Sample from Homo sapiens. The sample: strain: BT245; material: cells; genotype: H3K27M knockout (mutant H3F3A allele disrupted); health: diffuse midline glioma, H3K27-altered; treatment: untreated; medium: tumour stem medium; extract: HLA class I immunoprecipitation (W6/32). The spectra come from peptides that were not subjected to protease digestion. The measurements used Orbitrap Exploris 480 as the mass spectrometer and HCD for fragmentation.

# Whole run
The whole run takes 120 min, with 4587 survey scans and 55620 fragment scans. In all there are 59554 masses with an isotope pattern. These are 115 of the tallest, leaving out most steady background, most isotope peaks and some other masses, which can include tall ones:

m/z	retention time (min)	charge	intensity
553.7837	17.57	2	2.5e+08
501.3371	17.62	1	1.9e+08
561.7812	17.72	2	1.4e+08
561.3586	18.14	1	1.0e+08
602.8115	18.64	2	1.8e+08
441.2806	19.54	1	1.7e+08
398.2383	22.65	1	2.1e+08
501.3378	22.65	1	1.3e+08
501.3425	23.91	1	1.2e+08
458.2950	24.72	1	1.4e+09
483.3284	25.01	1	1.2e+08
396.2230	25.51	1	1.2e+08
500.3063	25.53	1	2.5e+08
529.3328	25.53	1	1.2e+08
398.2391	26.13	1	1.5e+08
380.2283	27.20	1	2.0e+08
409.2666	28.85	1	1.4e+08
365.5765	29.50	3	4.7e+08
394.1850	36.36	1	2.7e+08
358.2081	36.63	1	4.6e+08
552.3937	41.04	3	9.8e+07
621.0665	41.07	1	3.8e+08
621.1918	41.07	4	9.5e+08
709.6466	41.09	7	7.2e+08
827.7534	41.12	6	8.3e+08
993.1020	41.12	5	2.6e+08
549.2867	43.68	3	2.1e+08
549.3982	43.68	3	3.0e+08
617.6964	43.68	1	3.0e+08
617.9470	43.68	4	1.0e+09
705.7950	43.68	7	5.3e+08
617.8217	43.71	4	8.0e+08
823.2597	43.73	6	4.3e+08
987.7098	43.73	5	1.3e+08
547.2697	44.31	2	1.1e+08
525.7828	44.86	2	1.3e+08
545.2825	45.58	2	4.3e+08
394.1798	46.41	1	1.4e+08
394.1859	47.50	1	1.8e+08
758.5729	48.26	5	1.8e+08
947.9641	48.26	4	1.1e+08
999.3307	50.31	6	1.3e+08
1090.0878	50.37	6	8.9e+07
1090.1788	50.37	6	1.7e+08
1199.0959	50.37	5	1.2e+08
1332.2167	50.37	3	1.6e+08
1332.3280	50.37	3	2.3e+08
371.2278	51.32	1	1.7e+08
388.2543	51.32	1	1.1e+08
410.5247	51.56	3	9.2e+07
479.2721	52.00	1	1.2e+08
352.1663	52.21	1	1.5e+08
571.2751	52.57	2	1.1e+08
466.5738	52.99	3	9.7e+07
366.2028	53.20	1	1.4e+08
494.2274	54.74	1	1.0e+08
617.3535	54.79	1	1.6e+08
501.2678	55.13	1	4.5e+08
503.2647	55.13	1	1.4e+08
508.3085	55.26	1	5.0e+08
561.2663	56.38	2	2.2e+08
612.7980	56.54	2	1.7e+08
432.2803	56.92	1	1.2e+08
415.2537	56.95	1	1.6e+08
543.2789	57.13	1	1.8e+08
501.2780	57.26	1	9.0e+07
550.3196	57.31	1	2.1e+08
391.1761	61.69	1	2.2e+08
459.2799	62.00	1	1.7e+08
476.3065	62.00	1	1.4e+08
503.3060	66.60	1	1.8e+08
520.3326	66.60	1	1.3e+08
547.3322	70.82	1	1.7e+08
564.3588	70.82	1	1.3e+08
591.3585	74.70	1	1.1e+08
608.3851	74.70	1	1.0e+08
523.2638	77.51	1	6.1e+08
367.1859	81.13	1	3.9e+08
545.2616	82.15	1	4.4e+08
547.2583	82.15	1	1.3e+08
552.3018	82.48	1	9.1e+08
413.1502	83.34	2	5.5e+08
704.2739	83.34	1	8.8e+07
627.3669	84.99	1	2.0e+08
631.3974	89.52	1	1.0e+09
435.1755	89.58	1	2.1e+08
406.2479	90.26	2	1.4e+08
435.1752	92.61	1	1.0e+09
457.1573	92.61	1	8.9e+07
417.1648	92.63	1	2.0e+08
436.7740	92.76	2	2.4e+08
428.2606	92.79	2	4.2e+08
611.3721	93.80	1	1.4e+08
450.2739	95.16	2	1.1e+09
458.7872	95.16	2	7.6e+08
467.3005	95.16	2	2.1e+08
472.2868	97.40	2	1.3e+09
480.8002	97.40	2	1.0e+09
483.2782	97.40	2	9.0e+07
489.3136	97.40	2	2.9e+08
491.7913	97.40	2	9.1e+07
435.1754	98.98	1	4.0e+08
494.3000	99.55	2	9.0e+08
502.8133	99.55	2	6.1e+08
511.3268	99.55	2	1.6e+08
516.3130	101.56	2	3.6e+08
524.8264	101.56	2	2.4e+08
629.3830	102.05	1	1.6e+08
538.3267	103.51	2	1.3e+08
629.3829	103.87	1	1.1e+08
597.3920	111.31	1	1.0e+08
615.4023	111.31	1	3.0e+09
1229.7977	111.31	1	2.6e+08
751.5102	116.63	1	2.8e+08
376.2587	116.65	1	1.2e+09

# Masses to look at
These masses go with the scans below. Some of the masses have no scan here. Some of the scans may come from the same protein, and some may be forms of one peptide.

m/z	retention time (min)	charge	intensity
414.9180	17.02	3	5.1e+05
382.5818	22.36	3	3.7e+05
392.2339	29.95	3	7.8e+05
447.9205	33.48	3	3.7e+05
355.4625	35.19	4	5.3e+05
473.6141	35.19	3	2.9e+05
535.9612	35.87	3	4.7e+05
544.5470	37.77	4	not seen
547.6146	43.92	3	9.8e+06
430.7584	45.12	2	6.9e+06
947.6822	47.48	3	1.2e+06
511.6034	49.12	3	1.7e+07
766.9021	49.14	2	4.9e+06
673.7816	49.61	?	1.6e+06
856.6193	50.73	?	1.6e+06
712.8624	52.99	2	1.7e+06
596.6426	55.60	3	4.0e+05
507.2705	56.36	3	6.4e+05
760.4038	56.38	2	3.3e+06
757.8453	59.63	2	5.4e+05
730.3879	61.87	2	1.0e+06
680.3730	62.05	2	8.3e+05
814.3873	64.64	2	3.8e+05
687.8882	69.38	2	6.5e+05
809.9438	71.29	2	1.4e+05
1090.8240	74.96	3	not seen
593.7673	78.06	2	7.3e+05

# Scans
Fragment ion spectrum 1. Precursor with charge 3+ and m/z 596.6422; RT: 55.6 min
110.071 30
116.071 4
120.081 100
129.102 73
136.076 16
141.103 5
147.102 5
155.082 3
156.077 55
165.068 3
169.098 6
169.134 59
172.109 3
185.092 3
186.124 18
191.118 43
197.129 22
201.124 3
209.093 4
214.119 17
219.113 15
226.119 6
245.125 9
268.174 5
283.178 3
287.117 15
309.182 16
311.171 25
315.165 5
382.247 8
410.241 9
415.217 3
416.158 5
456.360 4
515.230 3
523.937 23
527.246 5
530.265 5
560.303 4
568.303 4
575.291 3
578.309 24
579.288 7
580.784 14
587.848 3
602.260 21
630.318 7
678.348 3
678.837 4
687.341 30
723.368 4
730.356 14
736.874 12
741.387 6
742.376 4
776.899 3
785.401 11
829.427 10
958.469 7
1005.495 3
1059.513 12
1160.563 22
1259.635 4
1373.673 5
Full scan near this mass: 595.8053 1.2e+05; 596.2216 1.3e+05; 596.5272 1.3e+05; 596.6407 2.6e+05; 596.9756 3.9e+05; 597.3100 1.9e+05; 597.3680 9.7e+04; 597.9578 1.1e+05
Explained peaks:
- 156.077: y1
- 287.117: y2
- 416.158: y3
- 515.230: y4
- 602.260: y5
- 730.356: y6
- 829.427: y7
- 415.217: y7²⁺
- 958.469: y8
- 1059.513: y9
- 530.265: y9²⁺
- 1160.563: y10
- 580.784: y10²⁺
- 1259.635: y11
- 630.318: y11²⁺
- 1373.673: y12
- 687.341: y12²⁺
- 736.874: y13²⁺
- 785.401: y14²⁺
- 523.937: y14³⁺
- 219.113: b2
- 191.118: a2
- 141.103: int(AP-CO)
- 169.098: int(AP)
- 169.134: int(PV-CO)
- 186.124: int(VN-CO)
- 197.129: int(PV)
- 201.124: int(VT)
- 214.119: int(VN)
- 311.171: int(PVN)
- 315.165: int(NVT)
- 410.241: int(PVNV)
- 110.071: immonium H
- 120.081: immonium F
Best candidate: FAPVNVTTEVKSVEMH (confident)

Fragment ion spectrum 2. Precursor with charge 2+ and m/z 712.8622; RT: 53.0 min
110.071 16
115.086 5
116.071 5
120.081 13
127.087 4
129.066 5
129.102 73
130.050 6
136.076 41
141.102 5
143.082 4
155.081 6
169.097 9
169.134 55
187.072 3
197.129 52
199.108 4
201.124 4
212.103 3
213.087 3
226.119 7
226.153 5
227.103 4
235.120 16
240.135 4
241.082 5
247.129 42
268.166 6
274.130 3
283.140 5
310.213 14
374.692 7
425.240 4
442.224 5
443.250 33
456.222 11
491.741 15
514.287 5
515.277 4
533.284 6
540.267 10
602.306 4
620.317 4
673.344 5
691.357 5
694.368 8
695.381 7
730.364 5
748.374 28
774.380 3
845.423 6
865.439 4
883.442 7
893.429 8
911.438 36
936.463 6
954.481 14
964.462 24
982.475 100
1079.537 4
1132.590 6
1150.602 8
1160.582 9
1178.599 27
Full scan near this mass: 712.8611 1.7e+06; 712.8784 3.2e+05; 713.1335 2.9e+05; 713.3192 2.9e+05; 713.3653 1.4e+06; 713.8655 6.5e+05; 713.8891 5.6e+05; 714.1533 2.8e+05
Explained peaks:
- 247.129: y2
- 443.250: y4
- 514.287: y5
- 235.120: b2
- 533.284: b5
- 620.317: b6
- 691.357: b7
- 748.374: b8
- 374.692: b8²⁺
- 911.438: b9
- 456.222: b9²⁺
- 982.475: b10
- 491.741: b10²⁺
- 1079.537: b11
- 540.267: b11²⁺
- 1178.599: b12
- 425.240: y4-H2O
- 274.130: b3-H2O
- 515.277: b5-H2O
- 602.306: b6-H2O
- 673.344: b7-H2O
- 730.364: b8-H2O
- 893.429: b9-H2O
- 964.462: b10-H2O
- 1160.582: b12-H2O
- 883.442: a9
- 954.481: a10
- 1150.602: a12
- 127.087: int(PG-CO)
- 129.066: int(AG)
- 141.102: int(AP-CO)
- 155.081: int(PG)
- 169.097: int(AP)
- 169.134: int(PV-CO)
- 197.129: int(PV)
- 201.124: int(IS)
- 268.166: int(APV)
- 283.140: int(PGQ)
- 310.213: int(PVL)
- 110.071: immonium H
- 136.076: immonium Y
Best candidate: HPGQISAGYAPVLD (confident)

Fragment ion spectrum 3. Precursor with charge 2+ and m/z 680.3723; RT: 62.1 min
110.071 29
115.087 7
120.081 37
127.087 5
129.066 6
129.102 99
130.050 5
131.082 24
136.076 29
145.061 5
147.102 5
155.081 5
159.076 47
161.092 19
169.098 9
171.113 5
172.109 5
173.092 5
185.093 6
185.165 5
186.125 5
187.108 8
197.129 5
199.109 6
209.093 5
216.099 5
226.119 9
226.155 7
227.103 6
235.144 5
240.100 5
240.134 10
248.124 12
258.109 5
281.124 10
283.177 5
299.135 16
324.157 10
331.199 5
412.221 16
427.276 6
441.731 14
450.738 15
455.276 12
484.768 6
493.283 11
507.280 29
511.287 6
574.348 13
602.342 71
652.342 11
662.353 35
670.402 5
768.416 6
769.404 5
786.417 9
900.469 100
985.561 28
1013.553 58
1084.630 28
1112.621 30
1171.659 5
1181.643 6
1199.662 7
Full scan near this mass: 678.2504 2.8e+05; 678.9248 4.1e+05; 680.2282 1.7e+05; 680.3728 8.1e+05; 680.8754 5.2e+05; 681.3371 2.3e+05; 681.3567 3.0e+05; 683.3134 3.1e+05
Explained peaks:
- 161.092: y2
- 248.124: y3
- 455.276: b4
- 602.342: b5
- 900.469: b8
- 450.738: b8²⁺
- 1013.553: b9
- 507.280: b9²⁺
- 1112.621: b10
- 1199.662: b11
- 768.416: b7-H2O
- 769.404: b7-NH3
- 441.731: b8-H2O²⁺
- 1181.643: b11-H2O
- 427.276: a4
- 574.348: a5
- 985.561: a9
- 1084.630: a10
- 1171.659: a11
- 131.082: int(SA-CO)
- 159.076: int(SA)
- 169.098: int(VS-H2O)
- 185.093: int(PS)
- 187.108: int(VS)
- 281.124: int(PSN-H2O)
- 299.135: int(PSN)
- 412.221: int(PSNL)
- 511.287: int(PSNLV)
- 120.081: immonium F
Best candidate: ARNIFPSNLVSAA (confident)

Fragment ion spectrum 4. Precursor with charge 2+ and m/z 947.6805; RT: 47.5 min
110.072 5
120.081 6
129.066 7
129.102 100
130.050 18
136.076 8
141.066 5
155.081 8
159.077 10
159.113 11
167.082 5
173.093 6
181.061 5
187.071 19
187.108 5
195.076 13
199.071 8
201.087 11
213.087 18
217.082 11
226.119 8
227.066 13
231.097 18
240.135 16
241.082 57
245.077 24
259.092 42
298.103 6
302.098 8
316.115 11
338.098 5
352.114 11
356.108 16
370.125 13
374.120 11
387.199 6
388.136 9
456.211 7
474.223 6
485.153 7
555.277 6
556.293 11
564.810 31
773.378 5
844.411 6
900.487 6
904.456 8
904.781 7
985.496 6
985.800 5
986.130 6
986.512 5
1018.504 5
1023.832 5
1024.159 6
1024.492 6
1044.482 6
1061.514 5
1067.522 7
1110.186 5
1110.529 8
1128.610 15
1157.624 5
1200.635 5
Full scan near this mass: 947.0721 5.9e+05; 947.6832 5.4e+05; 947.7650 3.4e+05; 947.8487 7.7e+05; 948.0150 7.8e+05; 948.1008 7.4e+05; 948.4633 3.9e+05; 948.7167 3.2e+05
Explained peaks: nothing assigned
Best candidate: no confident match

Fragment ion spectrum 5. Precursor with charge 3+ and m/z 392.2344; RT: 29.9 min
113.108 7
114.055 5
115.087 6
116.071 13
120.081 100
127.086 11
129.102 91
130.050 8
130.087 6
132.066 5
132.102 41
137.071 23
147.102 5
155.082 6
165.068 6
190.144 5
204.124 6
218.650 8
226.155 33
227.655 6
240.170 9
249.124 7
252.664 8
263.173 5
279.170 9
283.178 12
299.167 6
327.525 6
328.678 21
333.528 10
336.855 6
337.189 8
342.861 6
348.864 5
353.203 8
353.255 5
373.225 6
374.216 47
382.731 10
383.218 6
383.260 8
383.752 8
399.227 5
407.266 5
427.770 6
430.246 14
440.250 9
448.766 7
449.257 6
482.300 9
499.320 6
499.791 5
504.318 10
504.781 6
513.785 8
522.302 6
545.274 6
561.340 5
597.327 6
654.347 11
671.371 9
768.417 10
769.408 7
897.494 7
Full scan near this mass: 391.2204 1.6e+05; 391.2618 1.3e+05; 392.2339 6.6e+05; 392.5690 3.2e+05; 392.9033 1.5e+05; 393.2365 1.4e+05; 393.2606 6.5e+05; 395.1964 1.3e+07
Explained peaks:
- 132.102: y1
- 279.170: y2
- 407.266: y3
- 504.318: y4
- 252.664: y4²⁺
- 561.340: y5
- 129.102: b2²⁺
- 499.320: b4
- 671.371: b6
- 768.417: b7
- 448.766: b8²⁺
- 522.302: b9²⁺
- 240.170: b2-NH3
- 353.255: b3-NH3
- 482.300: b4-NH3
- 597.327: b5-NH3
- 299.167: b5-NH3²⁺
- 654.347: b6-NH3
- 440.250: b8-NH3²⁺
- 513.785: b9-NH3²⁺
- 127.086: int(GP-CO)
- 155.082: int(GP)
- 226.155: int(PK)
- 283.178: int(GPK)
- 373.225: int(PKF)
- 430.246: int(GPKF)
- 120.081: immonium F
Best candidate: KKLEDGPKFL (confident)

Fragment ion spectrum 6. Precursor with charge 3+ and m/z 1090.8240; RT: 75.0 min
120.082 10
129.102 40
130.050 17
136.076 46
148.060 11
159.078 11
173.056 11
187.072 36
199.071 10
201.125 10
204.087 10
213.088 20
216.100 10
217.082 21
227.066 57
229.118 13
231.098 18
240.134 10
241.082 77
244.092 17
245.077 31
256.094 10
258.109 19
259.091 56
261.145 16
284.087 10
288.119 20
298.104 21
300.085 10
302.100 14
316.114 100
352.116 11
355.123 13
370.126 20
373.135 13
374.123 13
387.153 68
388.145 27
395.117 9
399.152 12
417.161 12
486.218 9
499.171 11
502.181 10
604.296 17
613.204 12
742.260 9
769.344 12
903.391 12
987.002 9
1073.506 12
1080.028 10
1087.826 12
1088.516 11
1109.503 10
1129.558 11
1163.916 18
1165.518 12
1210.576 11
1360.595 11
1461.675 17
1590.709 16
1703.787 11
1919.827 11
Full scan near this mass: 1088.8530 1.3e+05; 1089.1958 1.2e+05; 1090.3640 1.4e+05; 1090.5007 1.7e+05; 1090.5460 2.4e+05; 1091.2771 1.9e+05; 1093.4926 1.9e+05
Explained peaks: nothing assigned
Best candidate: none found

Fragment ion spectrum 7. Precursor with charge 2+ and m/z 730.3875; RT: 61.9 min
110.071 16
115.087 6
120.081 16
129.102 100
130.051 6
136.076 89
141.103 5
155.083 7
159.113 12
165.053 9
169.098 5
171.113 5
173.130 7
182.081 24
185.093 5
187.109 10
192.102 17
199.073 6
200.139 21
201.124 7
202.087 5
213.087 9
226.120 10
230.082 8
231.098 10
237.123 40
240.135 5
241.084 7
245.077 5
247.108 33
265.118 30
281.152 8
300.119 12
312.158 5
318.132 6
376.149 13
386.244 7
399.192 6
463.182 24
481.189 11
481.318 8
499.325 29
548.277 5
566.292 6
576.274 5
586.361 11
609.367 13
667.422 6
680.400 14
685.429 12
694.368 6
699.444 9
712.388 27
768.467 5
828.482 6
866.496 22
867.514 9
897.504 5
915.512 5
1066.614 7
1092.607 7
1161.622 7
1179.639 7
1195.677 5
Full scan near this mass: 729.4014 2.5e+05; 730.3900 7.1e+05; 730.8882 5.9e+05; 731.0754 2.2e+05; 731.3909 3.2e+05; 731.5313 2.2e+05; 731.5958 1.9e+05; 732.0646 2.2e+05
Explained peaks:
- 182.081: y1
- 281.152: y2
- 609.367: y5
- 680.400: y6
- 866.496: y8
- 1066.614: y10
- 1195.677: y11
- 265.118: b2
- 481.189: b4
- 1092.607: b10
- 1179.639: b11
- 247.108: b2-H2O
- 376.149: b3-H2O
- 463.182: b4-H2O
- 576.274: b5-H2O
- 1161.622: b11-H2O
- 237.123: a2
- 159.113: int(SV-CO)
- 169.098: int(SV-H2O)
- 171.113: int(VA)
- 173.130: int(SI-CO)
- 187.109: int(SV)
- 200.139: int(AK)
- 201.124: int(SI)
- 213.087: int(TE-H2O)
- 231.098: int(TE)
- 300.119: int(TES-H2O)
- 318.132: int(TES)
- 386.244: int(SVAK)
- 136.076: immonium Y
Best candidate: YTESISVAKISVY (confident)

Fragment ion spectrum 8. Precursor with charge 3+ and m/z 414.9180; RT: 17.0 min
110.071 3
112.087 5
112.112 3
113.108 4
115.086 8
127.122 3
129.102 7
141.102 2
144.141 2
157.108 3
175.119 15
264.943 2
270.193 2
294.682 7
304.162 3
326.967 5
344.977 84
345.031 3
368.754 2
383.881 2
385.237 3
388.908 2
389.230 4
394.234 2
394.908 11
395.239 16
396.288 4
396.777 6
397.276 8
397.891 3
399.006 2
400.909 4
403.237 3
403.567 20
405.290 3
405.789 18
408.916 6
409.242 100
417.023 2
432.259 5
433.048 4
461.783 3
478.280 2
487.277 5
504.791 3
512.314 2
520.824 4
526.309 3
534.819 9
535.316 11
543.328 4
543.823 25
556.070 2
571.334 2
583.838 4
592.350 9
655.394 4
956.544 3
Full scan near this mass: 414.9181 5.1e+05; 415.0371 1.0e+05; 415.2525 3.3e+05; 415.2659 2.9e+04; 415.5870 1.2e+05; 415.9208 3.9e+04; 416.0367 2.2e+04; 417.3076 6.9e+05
Explained peaks:
- 175.119: y1
- 304.162: y2
- 432.259: y3
- 294.682: y4²⁺
- 487.277: y7²⁺
- 543.823: y8²⁺
- 270.193: b2
- 655.394: b5
- 534.819: b8²⁺
- 157.108: y1-H2O
- 571.334: y4-NH3
- 478.280: y7-H2O²⁺
- 535.316: y8-NH3²⁺
- 461.783: b7-NH3²⁺
- 526.309: b8-NH3²⁺
- 408.916: prec-H2O³⁺
- 409.242: prec-NH3³⁺
- 112.087: immonium R-NH3
Best candidate: RLQKERKER (confident)

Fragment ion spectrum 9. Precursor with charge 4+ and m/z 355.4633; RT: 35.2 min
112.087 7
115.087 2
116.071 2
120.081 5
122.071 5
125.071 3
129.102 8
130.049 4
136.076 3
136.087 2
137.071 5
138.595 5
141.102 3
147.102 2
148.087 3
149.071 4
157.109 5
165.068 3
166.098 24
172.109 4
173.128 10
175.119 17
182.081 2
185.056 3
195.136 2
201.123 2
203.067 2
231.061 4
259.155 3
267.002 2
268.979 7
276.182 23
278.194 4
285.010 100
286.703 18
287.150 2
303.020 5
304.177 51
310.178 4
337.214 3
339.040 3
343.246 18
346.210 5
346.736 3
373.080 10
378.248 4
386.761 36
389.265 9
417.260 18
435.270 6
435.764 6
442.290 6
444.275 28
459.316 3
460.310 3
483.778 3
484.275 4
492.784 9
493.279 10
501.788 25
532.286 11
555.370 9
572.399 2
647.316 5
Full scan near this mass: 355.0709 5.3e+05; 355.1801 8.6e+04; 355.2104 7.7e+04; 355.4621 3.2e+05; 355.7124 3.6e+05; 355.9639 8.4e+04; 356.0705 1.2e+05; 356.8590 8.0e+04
Explained peaks:
- 175.119: y1
- 459.316: y3
- 572.399: y4
- 286.703: y4²⁺
- 343.246: y5²⁺
- 386.761: y6²⁺
- 444.275: y7²⁺
- 501.788: y8²⁺
- 304.177: b2
- 417.260: b3
- 532.286: b4
- 647.316: b5
- 157.109: y1-H2O
- 442.290: y3-NH3
- 555.370: y4-NH3
- 378.248: y6-NH3²⁺
- 435.270: y7-H2O²⁺
- 435.764: y7-NH3²⁺
- 492.784: y8-H2O²⁺
- 493.279: y8-NH3²⁺
- 287.150: b2-NH3
- 276.182: a2
- 389.265: a3
- 173.128: int(SI-CO)
- 185.056: int(DS-H2O)
- 201.123: int(SI)
- 203.067: int(DS)
- 231.061: int(DD)
- 112.087: immonium R-NH3
- 120.081: immonium F
Best candidate: RFLDDSILKRR (confident)

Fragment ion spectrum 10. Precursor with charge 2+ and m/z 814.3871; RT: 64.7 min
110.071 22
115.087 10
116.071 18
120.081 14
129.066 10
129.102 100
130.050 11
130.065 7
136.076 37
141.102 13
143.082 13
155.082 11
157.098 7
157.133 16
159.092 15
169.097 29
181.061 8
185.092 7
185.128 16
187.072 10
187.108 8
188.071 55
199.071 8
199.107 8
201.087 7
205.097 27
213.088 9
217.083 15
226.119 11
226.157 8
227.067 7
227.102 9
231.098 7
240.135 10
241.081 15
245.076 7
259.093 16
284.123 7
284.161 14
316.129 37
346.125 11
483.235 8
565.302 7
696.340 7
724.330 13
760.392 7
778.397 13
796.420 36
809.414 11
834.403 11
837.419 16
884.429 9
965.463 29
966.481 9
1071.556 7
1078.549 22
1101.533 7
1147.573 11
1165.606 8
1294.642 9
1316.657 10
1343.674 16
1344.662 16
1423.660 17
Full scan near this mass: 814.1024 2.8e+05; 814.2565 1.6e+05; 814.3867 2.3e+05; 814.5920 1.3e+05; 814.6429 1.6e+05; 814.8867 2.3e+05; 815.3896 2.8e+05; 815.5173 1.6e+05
Explained peaks:
- 205.097: y1
- 185.128: b2
- 724.330: b7
- 837.419: b8
- 965.463: b9
- 483.235: b9²⁺
- 1078.549: b10
- 1165.606: b11
- 1294.642: b12
- 1423.660: b13
- 316.129: y2-H2O
- 1147.573: b11-H2O
- 157.133: a2
- 809.414: a8
- 346.125: int(SEE)
- 110.071: immonium H
- 159.092: immonium W
Best candidate: LATEGDHLQLSEEW (confident)

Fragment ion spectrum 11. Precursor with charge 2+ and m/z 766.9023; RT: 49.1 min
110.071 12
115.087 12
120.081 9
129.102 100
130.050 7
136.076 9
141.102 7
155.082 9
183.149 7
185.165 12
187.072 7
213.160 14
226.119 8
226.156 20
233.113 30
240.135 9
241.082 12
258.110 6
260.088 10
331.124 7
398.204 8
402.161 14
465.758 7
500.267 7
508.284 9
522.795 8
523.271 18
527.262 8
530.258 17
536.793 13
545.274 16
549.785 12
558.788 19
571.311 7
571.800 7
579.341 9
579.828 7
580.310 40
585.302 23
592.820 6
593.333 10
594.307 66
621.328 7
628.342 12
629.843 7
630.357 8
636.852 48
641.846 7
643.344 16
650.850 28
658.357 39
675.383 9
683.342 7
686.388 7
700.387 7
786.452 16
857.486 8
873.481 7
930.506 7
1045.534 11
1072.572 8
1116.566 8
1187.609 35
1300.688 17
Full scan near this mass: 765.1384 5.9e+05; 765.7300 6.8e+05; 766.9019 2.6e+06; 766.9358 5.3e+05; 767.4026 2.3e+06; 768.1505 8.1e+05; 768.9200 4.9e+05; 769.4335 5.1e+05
Explained peaks:
- 233.113: y2
- 398.204: b4
- 545.274: b5
- 658.357: b6
- 786.452: b7
- 873.481: b8
- 930.506: b9
- 465.758: b9²⁺
- 1045.534: b10
- 523.271: b10²⁺
- 1116.566: b11
- 558.788: b11²⁺
- 1187.609: b12
- 594.307: b12²⁺
- 1300.688: b13
- 650.850: b13²⁺
- 700.387: b14²⁺
- 527.262: b5-H2O
- 549.785: b11-H2O²⁺
- 585.302: b12-H2O²⁺
- 641.846: b13-H2O²⁺
- 630.357: a6
- 155.082: int(GP)
- 185.165: int(IV-CO)
- 187.072: int(DA)
- 213.160: int(IV)
- 226.156: int(PK)
- 258.110: int(DAA)
- 260.088: int(SGD)
- 331.124: int(SGDA)
- 120.081: immonium F
Best candidate: DGPKFLKSGDAAIVD (confident)

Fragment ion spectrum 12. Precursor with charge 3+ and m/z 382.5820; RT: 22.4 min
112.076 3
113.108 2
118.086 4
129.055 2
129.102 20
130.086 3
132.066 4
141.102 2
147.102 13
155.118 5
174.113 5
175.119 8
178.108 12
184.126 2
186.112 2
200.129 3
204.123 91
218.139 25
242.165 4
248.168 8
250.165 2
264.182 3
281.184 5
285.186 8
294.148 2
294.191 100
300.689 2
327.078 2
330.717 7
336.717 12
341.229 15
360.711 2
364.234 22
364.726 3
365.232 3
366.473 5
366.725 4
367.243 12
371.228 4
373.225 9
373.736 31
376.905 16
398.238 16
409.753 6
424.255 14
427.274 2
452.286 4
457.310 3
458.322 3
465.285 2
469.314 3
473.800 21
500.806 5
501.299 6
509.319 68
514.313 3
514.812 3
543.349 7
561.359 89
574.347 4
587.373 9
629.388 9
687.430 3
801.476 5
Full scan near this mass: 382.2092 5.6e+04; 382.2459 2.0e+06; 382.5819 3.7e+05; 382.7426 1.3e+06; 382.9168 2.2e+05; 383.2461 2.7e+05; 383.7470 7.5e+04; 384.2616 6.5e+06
Explained peaks:
- 175.119: y1
- 409.753: y6²⁺
- 473.800: y7²⁺
- 509.319: y8²⁺
- 427.274: y3-NH3
- 574.347: y4-NH3
- 687.430: y5-NH3
- 801.476: y6-NH3
- 465.285: y7-NH3²⁺
- 500.806: y8-NH3²⁺
- 376.905: prec-NH3³⁺
Best candidate: KAKNIFRIR (confident)

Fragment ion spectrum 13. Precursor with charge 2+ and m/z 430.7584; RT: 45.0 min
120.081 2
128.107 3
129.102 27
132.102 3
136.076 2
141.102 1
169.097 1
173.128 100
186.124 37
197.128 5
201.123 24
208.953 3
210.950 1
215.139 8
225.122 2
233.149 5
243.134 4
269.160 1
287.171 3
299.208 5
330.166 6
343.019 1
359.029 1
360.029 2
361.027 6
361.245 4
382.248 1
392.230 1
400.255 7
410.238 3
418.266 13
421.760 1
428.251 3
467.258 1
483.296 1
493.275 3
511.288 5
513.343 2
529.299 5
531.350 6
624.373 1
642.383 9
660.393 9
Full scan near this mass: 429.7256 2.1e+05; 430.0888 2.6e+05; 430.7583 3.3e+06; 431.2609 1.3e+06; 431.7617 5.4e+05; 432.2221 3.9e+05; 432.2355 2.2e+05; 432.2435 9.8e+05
Explained peaks:
- 132.102: y1
- 233.149: y2
- 361.245: y3
- 418.266: y4
- 531.350: y5
- 660.393: y6
- 201.123: b2
- 330.166: b3
- 215.139: y2-H2O
- 400.255: y4-H2O
- 513.343: y5-H2O
- 642.383: y6-H2O
- 173.128: a2
- 186.124: int(GK)
- 225.122: int(LE-H2O)
- 243.134: int(LE)
- 269.160: int(GKT-H2O)
- 287.171: int(GKT)
- 299.208: int(IGK)
- 428.251: int(EIGK)
Best candidate: SLEIGKTL (confident)

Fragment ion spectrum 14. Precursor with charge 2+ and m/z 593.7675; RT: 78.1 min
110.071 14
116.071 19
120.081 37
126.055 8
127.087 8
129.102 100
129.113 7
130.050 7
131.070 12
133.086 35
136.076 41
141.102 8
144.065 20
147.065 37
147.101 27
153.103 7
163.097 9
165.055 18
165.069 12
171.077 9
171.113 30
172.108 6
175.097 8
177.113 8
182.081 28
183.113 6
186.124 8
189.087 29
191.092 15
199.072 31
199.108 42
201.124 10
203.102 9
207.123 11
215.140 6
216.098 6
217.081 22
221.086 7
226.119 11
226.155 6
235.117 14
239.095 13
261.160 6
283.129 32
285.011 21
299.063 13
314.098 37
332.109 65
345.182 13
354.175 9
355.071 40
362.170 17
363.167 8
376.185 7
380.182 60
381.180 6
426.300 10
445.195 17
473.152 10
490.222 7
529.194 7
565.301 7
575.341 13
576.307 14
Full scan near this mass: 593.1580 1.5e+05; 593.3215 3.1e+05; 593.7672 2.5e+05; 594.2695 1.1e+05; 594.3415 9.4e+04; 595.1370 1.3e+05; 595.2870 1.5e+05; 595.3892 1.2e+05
Explained peaks:
- 182.081: y1
- 283.129: y2
- 380.182: y3
- 217.081: b2
- 332.109: b3
- 445.195: b4
- 362.170: y3-H2O
- 199.072: b2-H2O
- 314.098: b3-H2O
- 189.087: a2
- 363.167: int(FSQ)
- 376.185: int(DLF)
- 120.081: immonium F
- 136.076: immonium Y
Best candidate: DTDLFSQPTY (fairly confident)

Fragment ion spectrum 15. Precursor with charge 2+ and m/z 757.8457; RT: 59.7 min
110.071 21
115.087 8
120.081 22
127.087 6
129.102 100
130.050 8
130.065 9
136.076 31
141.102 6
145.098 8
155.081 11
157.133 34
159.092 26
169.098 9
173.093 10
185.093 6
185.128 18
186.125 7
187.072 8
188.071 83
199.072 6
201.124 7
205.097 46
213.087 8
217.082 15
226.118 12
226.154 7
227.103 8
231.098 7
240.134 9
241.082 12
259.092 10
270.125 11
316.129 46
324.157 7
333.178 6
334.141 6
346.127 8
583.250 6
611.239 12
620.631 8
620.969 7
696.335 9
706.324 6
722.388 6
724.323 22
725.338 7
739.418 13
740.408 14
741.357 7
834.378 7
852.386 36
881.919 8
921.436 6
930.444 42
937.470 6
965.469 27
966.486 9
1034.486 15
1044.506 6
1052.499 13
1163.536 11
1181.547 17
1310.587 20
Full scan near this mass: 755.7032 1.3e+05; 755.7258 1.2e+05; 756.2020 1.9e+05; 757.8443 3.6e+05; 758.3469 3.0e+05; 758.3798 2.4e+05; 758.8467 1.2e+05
Relative to scan 10, the neutral mass is about 113.08 Da lighter. Recurring here: scan 10's y1. Shifted by that mass: scan 10's b7 to 611.239 (b6 here), b8 to 724.323 (b7 here), b9 to 852.386 (b8 here), b10 to 965.469 (b9 here), b12 to 1181.547 (b11 here).
Explained peaks:
- 205.097: y1
- 334.141: y2
- 173.093: b2
- 611.239: b6
- 724.323: b7
- 852.386: b8
- 965.469: b9
- 1052.499: b10
- 1181.547: b11
- 1310.587: b12
- 316.129: y2-H2O
- 155.081: b2-H2O
- 706.324: b7-H2O
- 834.378: b8-H2O
- 1034.486: b10-H2O
- 1163.536: b11-H2O
- 145.098: a2
- 583.250: a6
- 696.335: a7
- 937.470: a9
- 346.127: int(SEE)
- 110.071: immonium H
- 159.092: immonium W
Best candidate: ATEGDHLQLSEEW (confident)

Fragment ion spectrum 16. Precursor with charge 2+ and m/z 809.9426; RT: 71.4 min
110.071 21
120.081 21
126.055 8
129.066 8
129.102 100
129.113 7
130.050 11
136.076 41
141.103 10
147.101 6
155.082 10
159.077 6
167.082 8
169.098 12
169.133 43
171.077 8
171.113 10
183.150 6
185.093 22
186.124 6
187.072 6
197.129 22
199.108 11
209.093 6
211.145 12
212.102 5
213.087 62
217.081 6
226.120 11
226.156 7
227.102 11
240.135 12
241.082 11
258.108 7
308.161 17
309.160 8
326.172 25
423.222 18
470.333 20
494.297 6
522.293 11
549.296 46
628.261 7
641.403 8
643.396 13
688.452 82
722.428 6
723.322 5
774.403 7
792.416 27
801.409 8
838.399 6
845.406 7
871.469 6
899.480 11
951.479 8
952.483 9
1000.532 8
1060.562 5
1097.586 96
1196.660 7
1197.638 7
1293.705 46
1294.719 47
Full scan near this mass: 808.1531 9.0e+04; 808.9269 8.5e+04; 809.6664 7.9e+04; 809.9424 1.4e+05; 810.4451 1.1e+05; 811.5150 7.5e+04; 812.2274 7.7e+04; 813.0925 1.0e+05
Explained peaks:
- 470.333: y4
- 641.403: y6
- 899.480: y8
- 1000.532: y9
- 1097.586: y10
- 549.296: y10²⁺
- 1196.660: y11
- 1293.705: y12
- 213.087: b2
- 326.172: b3
- 423.222: b4
- 522.293: b5
- 129.102: y1-H2O
- 308.161: b3-H2O
- 185.093: a2
- 494.297: a5
- 628.261: int(PTEEGN)
- 1294.719: y12+i
Best candidate: DPLPVPTEEGNPLLK (confident)

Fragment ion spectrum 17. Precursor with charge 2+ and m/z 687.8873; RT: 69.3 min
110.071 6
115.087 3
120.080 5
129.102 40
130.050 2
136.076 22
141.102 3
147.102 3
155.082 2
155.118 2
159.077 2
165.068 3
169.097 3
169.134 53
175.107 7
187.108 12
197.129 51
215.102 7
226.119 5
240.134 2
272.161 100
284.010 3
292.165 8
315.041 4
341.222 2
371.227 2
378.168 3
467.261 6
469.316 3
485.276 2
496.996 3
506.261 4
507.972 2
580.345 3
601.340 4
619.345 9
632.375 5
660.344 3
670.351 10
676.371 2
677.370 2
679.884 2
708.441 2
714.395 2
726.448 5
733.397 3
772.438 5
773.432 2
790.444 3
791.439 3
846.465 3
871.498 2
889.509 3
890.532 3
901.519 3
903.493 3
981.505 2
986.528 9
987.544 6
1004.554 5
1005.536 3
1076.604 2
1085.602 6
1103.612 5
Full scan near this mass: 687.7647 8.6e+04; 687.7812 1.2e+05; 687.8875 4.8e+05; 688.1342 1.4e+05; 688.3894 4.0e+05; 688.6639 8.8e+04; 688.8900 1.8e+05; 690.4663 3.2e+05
Explained peaks:
- 175.107: y2
- 272.161: y3
- 371.227: y4
- 215.102: b2
- 378.168: b3
- 506.261: b4
- 619.345: b5
- 676.371: b6
- 733.397: b7
- 846.465: b8
- 903.493: b9
- 1004.554: b10
- 1103.612: b11
- 601.340: b5-H2O
- 986.528: b10-H2O
- 1085.602: b11-H2O
- 187.108: a2
- 159.077: int(GT)
- 169.134: int(VP-CO)
- 197.129: int(VP)
- 292.165: int(YK)
- 136.076: immonium Y
Best candidate: DVYKIGGIGTVPVG (confident)

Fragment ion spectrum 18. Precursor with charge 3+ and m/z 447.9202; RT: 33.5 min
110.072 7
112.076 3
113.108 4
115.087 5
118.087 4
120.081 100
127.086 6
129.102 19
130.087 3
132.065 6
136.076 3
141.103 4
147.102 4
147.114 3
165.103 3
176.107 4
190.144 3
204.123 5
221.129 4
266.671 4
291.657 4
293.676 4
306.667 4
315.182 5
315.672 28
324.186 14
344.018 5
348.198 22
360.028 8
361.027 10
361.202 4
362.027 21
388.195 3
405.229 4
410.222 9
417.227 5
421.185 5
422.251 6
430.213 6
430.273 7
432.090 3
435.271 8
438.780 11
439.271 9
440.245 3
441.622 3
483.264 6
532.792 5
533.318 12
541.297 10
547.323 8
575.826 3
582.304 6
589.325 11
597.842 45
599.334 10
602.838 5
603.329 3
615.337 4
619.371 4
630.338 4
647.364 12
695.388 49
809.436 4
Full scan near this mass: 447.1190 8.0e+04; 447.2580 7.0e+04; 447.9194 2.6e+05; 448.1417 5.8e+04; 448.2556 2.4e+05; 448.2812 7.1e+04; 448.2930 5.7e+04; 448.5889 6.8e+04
Explained peaks:
- 435.271: y3
- 695.388: y5
- 348.198: y5²⁺
- 809.436: y6
- 547.323: y8²⁺
- 597.842: y9²⁺
- 405.229: b3
- 533.318: b4
- 647.364: b5
- 324.186: b5²⁺
- 589.325: y9-NH3²⁺
- 388.195: b3-NH3
- 630.338: b5-NH3
- 315.182: b5-H2O²⁺
- 315.672: b5-NH3²⁺
- 221.129: a2
- 619.371: a5
- 417.227: int(PYR)
- 120.081: immonium F
- 136.076: immonium Y
Best candidate: FTRKNPYRFL (confident)

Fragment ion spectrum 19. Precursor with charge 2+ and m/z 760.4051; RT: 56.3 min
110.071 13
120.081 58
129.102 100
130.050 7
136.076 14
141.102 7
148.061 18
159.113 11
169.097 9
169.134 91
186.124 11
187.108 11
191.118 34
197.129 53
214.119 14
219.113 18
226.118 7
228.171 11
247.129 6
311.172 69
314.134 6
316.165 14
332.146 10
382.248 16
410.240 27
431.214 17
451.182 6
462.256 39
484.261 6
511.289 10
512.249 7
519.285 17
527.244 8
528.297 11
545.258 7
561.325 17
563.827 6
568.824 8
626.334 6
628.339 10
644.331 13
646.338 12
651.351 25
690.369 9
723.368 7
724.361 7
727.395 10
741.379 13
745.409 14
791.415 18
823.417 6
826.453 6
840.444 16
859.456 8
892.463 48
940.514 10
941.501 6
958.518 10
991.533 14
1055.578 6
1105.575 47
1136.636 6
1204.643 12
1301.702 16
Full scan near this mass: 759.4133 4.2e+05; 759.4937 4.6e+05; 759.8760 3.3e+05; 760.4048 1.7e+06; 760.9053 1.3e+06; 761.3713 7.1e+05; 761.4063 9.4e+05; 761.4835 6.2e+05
Against scan 1, this peptide measures about 268.11 Da lighter. Shared peaks include scan 1's b2. Moved by the same mass: that scan's y6 to 462.256 (y4 here), y7 to 561.325 (y5 here), y8 to 690.369 (y6 here), y9 to 791.415 (y7 here), y10 to 892.463 (y8 here).
Explained peaks:
- 148.061: y1
- 247.129: y2
- 462.256: y4
- 561.325: y5
- 690.369: y6
- 791.415: y7
- 892.463: y8
- 991.533: y9
- 1105.575: y10
- 1204.643: y11
- 1301.702: y12
- 651.351: y12²⁺
- 219.113: b2
- 316.165: b3
- 130.050: y1-H2O
- 512.249: b5-NH3
- 191.118: a2
- 311.172: int(PVN)
- 314.134: int(TTE-H2O)
- 332.146: int(TTE)
- 410.240: int(PVNV)
- 431.214: int(VTTE)
- 511.289: int(PVNVT)
- 120.081: immonium F
Best candidate: FAPVNVTTEVKSVE (confident)

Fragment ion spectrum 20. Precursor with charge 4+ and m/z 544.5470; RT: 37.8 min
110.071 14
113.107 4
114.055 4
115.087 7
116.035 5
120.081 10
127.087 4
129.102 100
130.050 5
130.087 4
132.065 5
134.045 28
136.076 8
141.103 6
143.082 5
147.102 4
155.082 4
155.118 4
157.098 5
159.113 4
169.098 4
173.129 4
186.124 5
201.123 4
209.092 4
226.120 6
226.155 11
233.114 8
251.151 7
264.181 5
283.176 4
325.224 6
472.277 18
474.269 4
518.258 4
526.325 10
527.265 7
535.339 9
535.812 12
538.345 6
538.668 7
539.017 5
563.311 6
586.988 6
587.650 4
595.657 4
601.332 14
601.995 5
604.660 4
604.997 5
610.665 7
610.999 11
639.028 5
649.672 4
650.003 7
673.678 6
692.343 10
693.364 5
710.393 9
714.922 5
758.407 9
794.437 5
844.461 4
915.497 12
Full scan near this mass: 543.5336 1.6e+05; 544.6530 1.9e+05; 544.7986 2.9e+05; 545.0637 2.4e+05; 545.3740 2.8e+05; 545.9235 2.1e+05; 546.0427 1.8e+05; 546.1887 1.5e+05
Against scan 11, this peptide measures about 642.37 Da heavier. Shared peaks include that scan's y2. Shifted by that mass, divided by the ion's charge: scan 11's b10²⁺ to 844.461 (b16²⁺ here), b12²⁺ to 915.497 (b18²⁺ here).
Explained peaks:
- 134.045: y1
- 233.114: y2
- 758.407: b7
- 714.922: b13²⁺
- 844.461: b16²⁺
- 563.311: b16³⁺
- 586.988: b17³⁺
- 915.497: b18²⁺
- 610.665: b18³⁺
- 116.035: y1-H2O
- 120.081: immonium F
- 610.999: b18³⁺+i
Best candidate: SGKKLEDGPKFLKSGDAAIVD (fairly confident)

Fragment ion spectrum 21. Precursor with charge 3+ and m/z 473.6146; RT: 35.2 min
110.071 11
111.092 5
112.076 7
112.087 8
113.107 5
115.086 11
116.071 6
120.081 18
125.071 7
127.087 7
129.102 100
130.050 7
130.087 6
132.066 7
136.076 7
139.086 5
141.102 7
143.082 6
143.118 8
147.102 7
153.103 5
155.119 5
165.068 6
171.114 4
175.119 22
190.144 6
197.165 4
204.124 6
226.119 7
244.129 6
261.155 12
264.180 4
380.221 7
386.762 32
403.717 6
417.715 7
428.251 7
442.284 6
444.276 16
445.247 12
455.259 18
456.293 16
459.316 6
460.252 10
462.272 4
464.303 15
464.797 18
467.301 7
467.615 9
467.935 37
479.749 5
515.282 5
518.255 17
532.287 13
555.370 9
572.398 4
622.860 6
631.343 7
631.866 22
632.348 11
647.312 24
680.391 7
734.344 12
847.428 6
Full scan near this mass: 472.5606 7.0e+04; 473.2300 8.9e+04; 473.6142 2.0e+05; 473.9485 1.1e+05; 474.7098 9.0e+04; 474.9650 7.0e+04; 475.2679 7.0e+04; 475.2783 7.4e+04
Same neutral mass as scan 9, in a different charge state and at about the same time. Recurring here: scan 9's b4, b5, y1, y3, y4, y6²⁺ and y7²⁺.
Explained peaks:
- 175.119: y1
- 459.316: y3
- 572.398: y4
- 386.762: y6²⁺
- 444.276: y7²⁺
- 631.866: y10²⁺
- 532.287: b4
- 647.312: b5
- 734.344: b6
- 847.428: b7
- 622.860: b10²⁺
- 442.284: y3-NH3
- 555.370: y4-NH3
- 467.615: prec-H2O³⁺
- 467.935: prec-NH3³⁺
- 112.087: immonium R-NH3
- 120.081: immonium F
Best candidate: RFLDDSILKRR (confident)

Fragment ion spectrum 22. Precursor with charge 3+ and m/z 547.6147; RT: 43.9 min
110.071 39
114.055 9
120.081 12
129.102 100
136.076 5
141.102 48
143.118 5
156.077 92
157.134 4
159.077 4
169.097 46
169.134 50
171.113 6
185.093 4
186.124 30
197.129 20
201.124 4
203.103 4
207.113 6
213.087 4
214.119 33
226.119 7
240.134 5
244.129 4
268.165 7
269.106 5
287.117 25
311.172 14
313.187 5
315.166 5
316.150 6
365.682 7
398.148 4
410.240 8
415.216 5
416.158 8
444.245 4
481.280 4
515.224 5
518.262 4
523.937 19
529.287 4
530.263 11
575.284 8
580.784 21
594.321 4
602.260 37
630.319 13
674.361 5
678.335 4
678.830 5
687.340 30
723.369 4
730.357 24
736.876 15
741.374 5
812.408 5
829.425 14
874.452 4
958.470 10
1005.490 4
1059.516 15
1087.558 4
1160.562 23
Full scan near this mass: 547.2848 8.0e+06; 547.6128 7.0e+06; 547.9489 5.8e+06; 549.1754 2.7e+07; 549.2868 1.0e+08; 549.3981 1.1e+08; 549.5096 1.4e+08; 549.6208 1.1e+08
Compared with scan 1, the neutral mass is about 147.08 Da lighter. Shared peaks include that scan's y9, y9²⁺, y10, y10²⁺, y11²⁺, y12²⁺, y13²⁺ and y14³⁺.
Explained peaks:
- 156.077: y1
- 287.117: y2
- 416.158: y3
- 515.224: y4
- 602.260: y5
- 730.357: y6
- 365.682: y6²⁺
- 829.425: y7
- 415.216: y7²⁺
- 958.470: y8
- 1059.516: y9
- 530.263: y9²⁺
- 1160.562: y10
- 580.784: y10²⁺
- 630.319: y11²⁺
- 687.340: y12²⁺
- 736.876: y13²⁺
- 523.937: y14³⁺
- 169.097: b2
- 268.165: b3
- 481.280: b5
- 812.408: b8
- 269.106: y2-H2O
- 398.148: y3-H2O
- 678.335: y12-H2O²⁺
- 678.830: y12-NH3²⁺
- 141.102: a2
- 169.134: int(PV-CO)
- 185.093: int(TT-H2O)
- 186.124: int(VN-CO)
- 197.129: int(PV)
- 201.124: int(VT)
- 203.103: int(TT)
- 214.119: int(VN)
- 311.172: int(PVN)
- 313.187: int(VNV)
- 315.166: int(NVT)
- 316.150: int(SVE)
- 410.240: int(PVNV)
- 444.245: int(EVKS)
- 110.071: immonium H
Best candidate: APVNVTTEVKSVEMH (confident)

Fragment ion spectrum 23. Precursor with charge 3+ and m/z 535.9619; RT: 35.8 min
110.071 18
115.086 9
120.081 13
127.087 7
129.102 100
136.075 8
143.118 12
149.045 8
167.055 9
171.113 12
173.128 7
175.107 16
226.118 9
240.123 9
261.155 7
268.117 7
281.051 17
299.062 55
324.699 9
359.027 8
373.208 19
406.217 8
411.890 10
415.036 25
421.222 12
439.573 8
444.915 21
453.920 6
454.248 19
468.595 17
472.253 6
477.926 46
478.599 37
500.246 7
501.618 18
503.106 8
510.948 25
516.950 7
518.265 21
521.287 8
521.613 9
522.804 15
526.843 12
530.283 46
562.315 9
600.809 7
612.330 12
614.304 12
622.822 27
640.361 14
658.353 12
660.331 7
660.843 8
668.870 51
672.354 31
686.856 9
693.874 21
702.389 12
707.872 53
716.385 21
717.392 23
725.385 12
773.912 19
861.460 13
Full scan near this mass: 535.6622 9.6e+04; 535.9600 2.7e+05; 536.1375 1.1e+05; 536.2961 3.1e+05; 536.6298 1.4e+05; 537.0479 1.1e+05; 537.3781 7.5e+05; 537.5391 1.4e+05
Explained peaks:
- 175.107: y2
- 861.460: y8
- 725.385: y13²⁺
- 373.208: b6²⁺
- 716.385: b12²⁺
- 622.822: b10-NH3²⁺
- 672.354: b11-NH3²⁺
- 707.872: b12-NH3²⁺
- 530.283: prec-NH3³⁺
- 120.081: immonium F
Best candidate: RFAVRDMRQTVAVG (tentative)

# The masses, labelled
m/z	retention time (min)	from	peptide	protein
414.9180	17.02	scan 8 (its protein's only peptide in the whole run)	RLQKERKER	ANO4 (rests on one peptide)
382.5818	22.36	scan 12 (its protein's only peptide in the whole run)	KAKNIFRIR	NET1 (rests on one peptide)
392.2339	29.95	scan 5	KKLEDGPKFL	EEF1A1 (or a close relative)
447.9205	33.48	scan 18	FTRKNPYRFL	SLC1A5
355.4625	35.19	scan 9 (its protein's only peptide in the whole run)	RFLDDSILKRR	SACS (rests on one peptide)
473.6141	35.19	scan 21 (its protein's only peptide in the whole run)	RFLDDSILKRR	SACS (rests on one peptide)
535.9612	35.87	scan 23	RFAVRDMRQTVAVG (uncertain)	EEF1A1 (or a close relative), if the peptide is right
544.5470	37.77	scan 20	SGKKLEDGPKFLKSGDAAIVD	EEF1A1 (or a close relative)
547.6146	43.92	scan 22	APVNVTTEVKSVEMH	EEF1A1 (or a close relative)
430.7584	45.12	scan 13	SLEIGKTL	PPT1
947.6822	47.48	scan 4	not assigned	-
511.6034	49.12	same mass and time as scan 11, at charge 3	DGPKFLKSGDAAIVD	EEF1A1 (or a close relative)
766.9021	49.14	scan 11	DGPKFLKSGDAAIVD	EEF1A1 (or a close relative)
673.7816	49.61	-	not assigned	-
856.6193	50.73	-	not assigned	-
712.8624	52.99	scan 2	HPGQISAGYAPVLD	EEF1A1 (or a close relative)
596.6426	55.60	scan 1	FAPVNVTTEVKSVEMH	EEF1A1 (or a close relative)
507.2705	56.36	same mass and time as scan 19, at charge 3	FAPVNVTTEVKSVE	EEF1A1 (or a close relative)
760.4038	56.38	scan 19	FAPVNVTTEVKSVE	EEF1A1 (or a close relative)
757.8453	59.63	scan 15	ATEGDHLQLSEEW	PPT1
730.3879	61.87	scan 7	YTESISVAKISVY	NEU1
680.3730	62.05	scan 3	ARNIFPSNLVSAA	SLC1A5
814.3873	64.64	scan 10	LATEGDHLQLSEEW	PPT1
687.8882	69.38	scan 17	DVYKIGGIGTVPVG	EEF1A1 (or a close relative)
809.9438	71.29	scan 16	DPLPVPTEEGNPLLK	SLC1A5
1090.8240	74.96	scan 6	not assigned	-
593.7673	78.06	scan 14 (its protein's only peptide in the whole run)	DTDLFSQPTY	DGKE (rests on one peptide)

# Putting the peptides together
- Scans 1, 2, 5, 11, 17, 19, 20 and 22: 8 peptides of Elongation factor 1-alpha 1 (EEF1A1, P68104). These scans cover residues 252-265, 280-295, 349-362 and 383-403 of its 462 residues. Each could also come from a close relative. Scan 23 may belong here too.
- Scans 3, 16 and 18: 3 peptides of Neutral amino acid transporter B(0) (SLC1A5, Q15758). These scans cover residues 188-200, 328-337 and 508-522 of its 541 residues.
- Scans 10, 13 and 15: 3 peptides of Palmitoyl-protein thioesterase 1 (PPT1, P50897). These scans cover residues 69-76 and 283-296 of its 306 residues.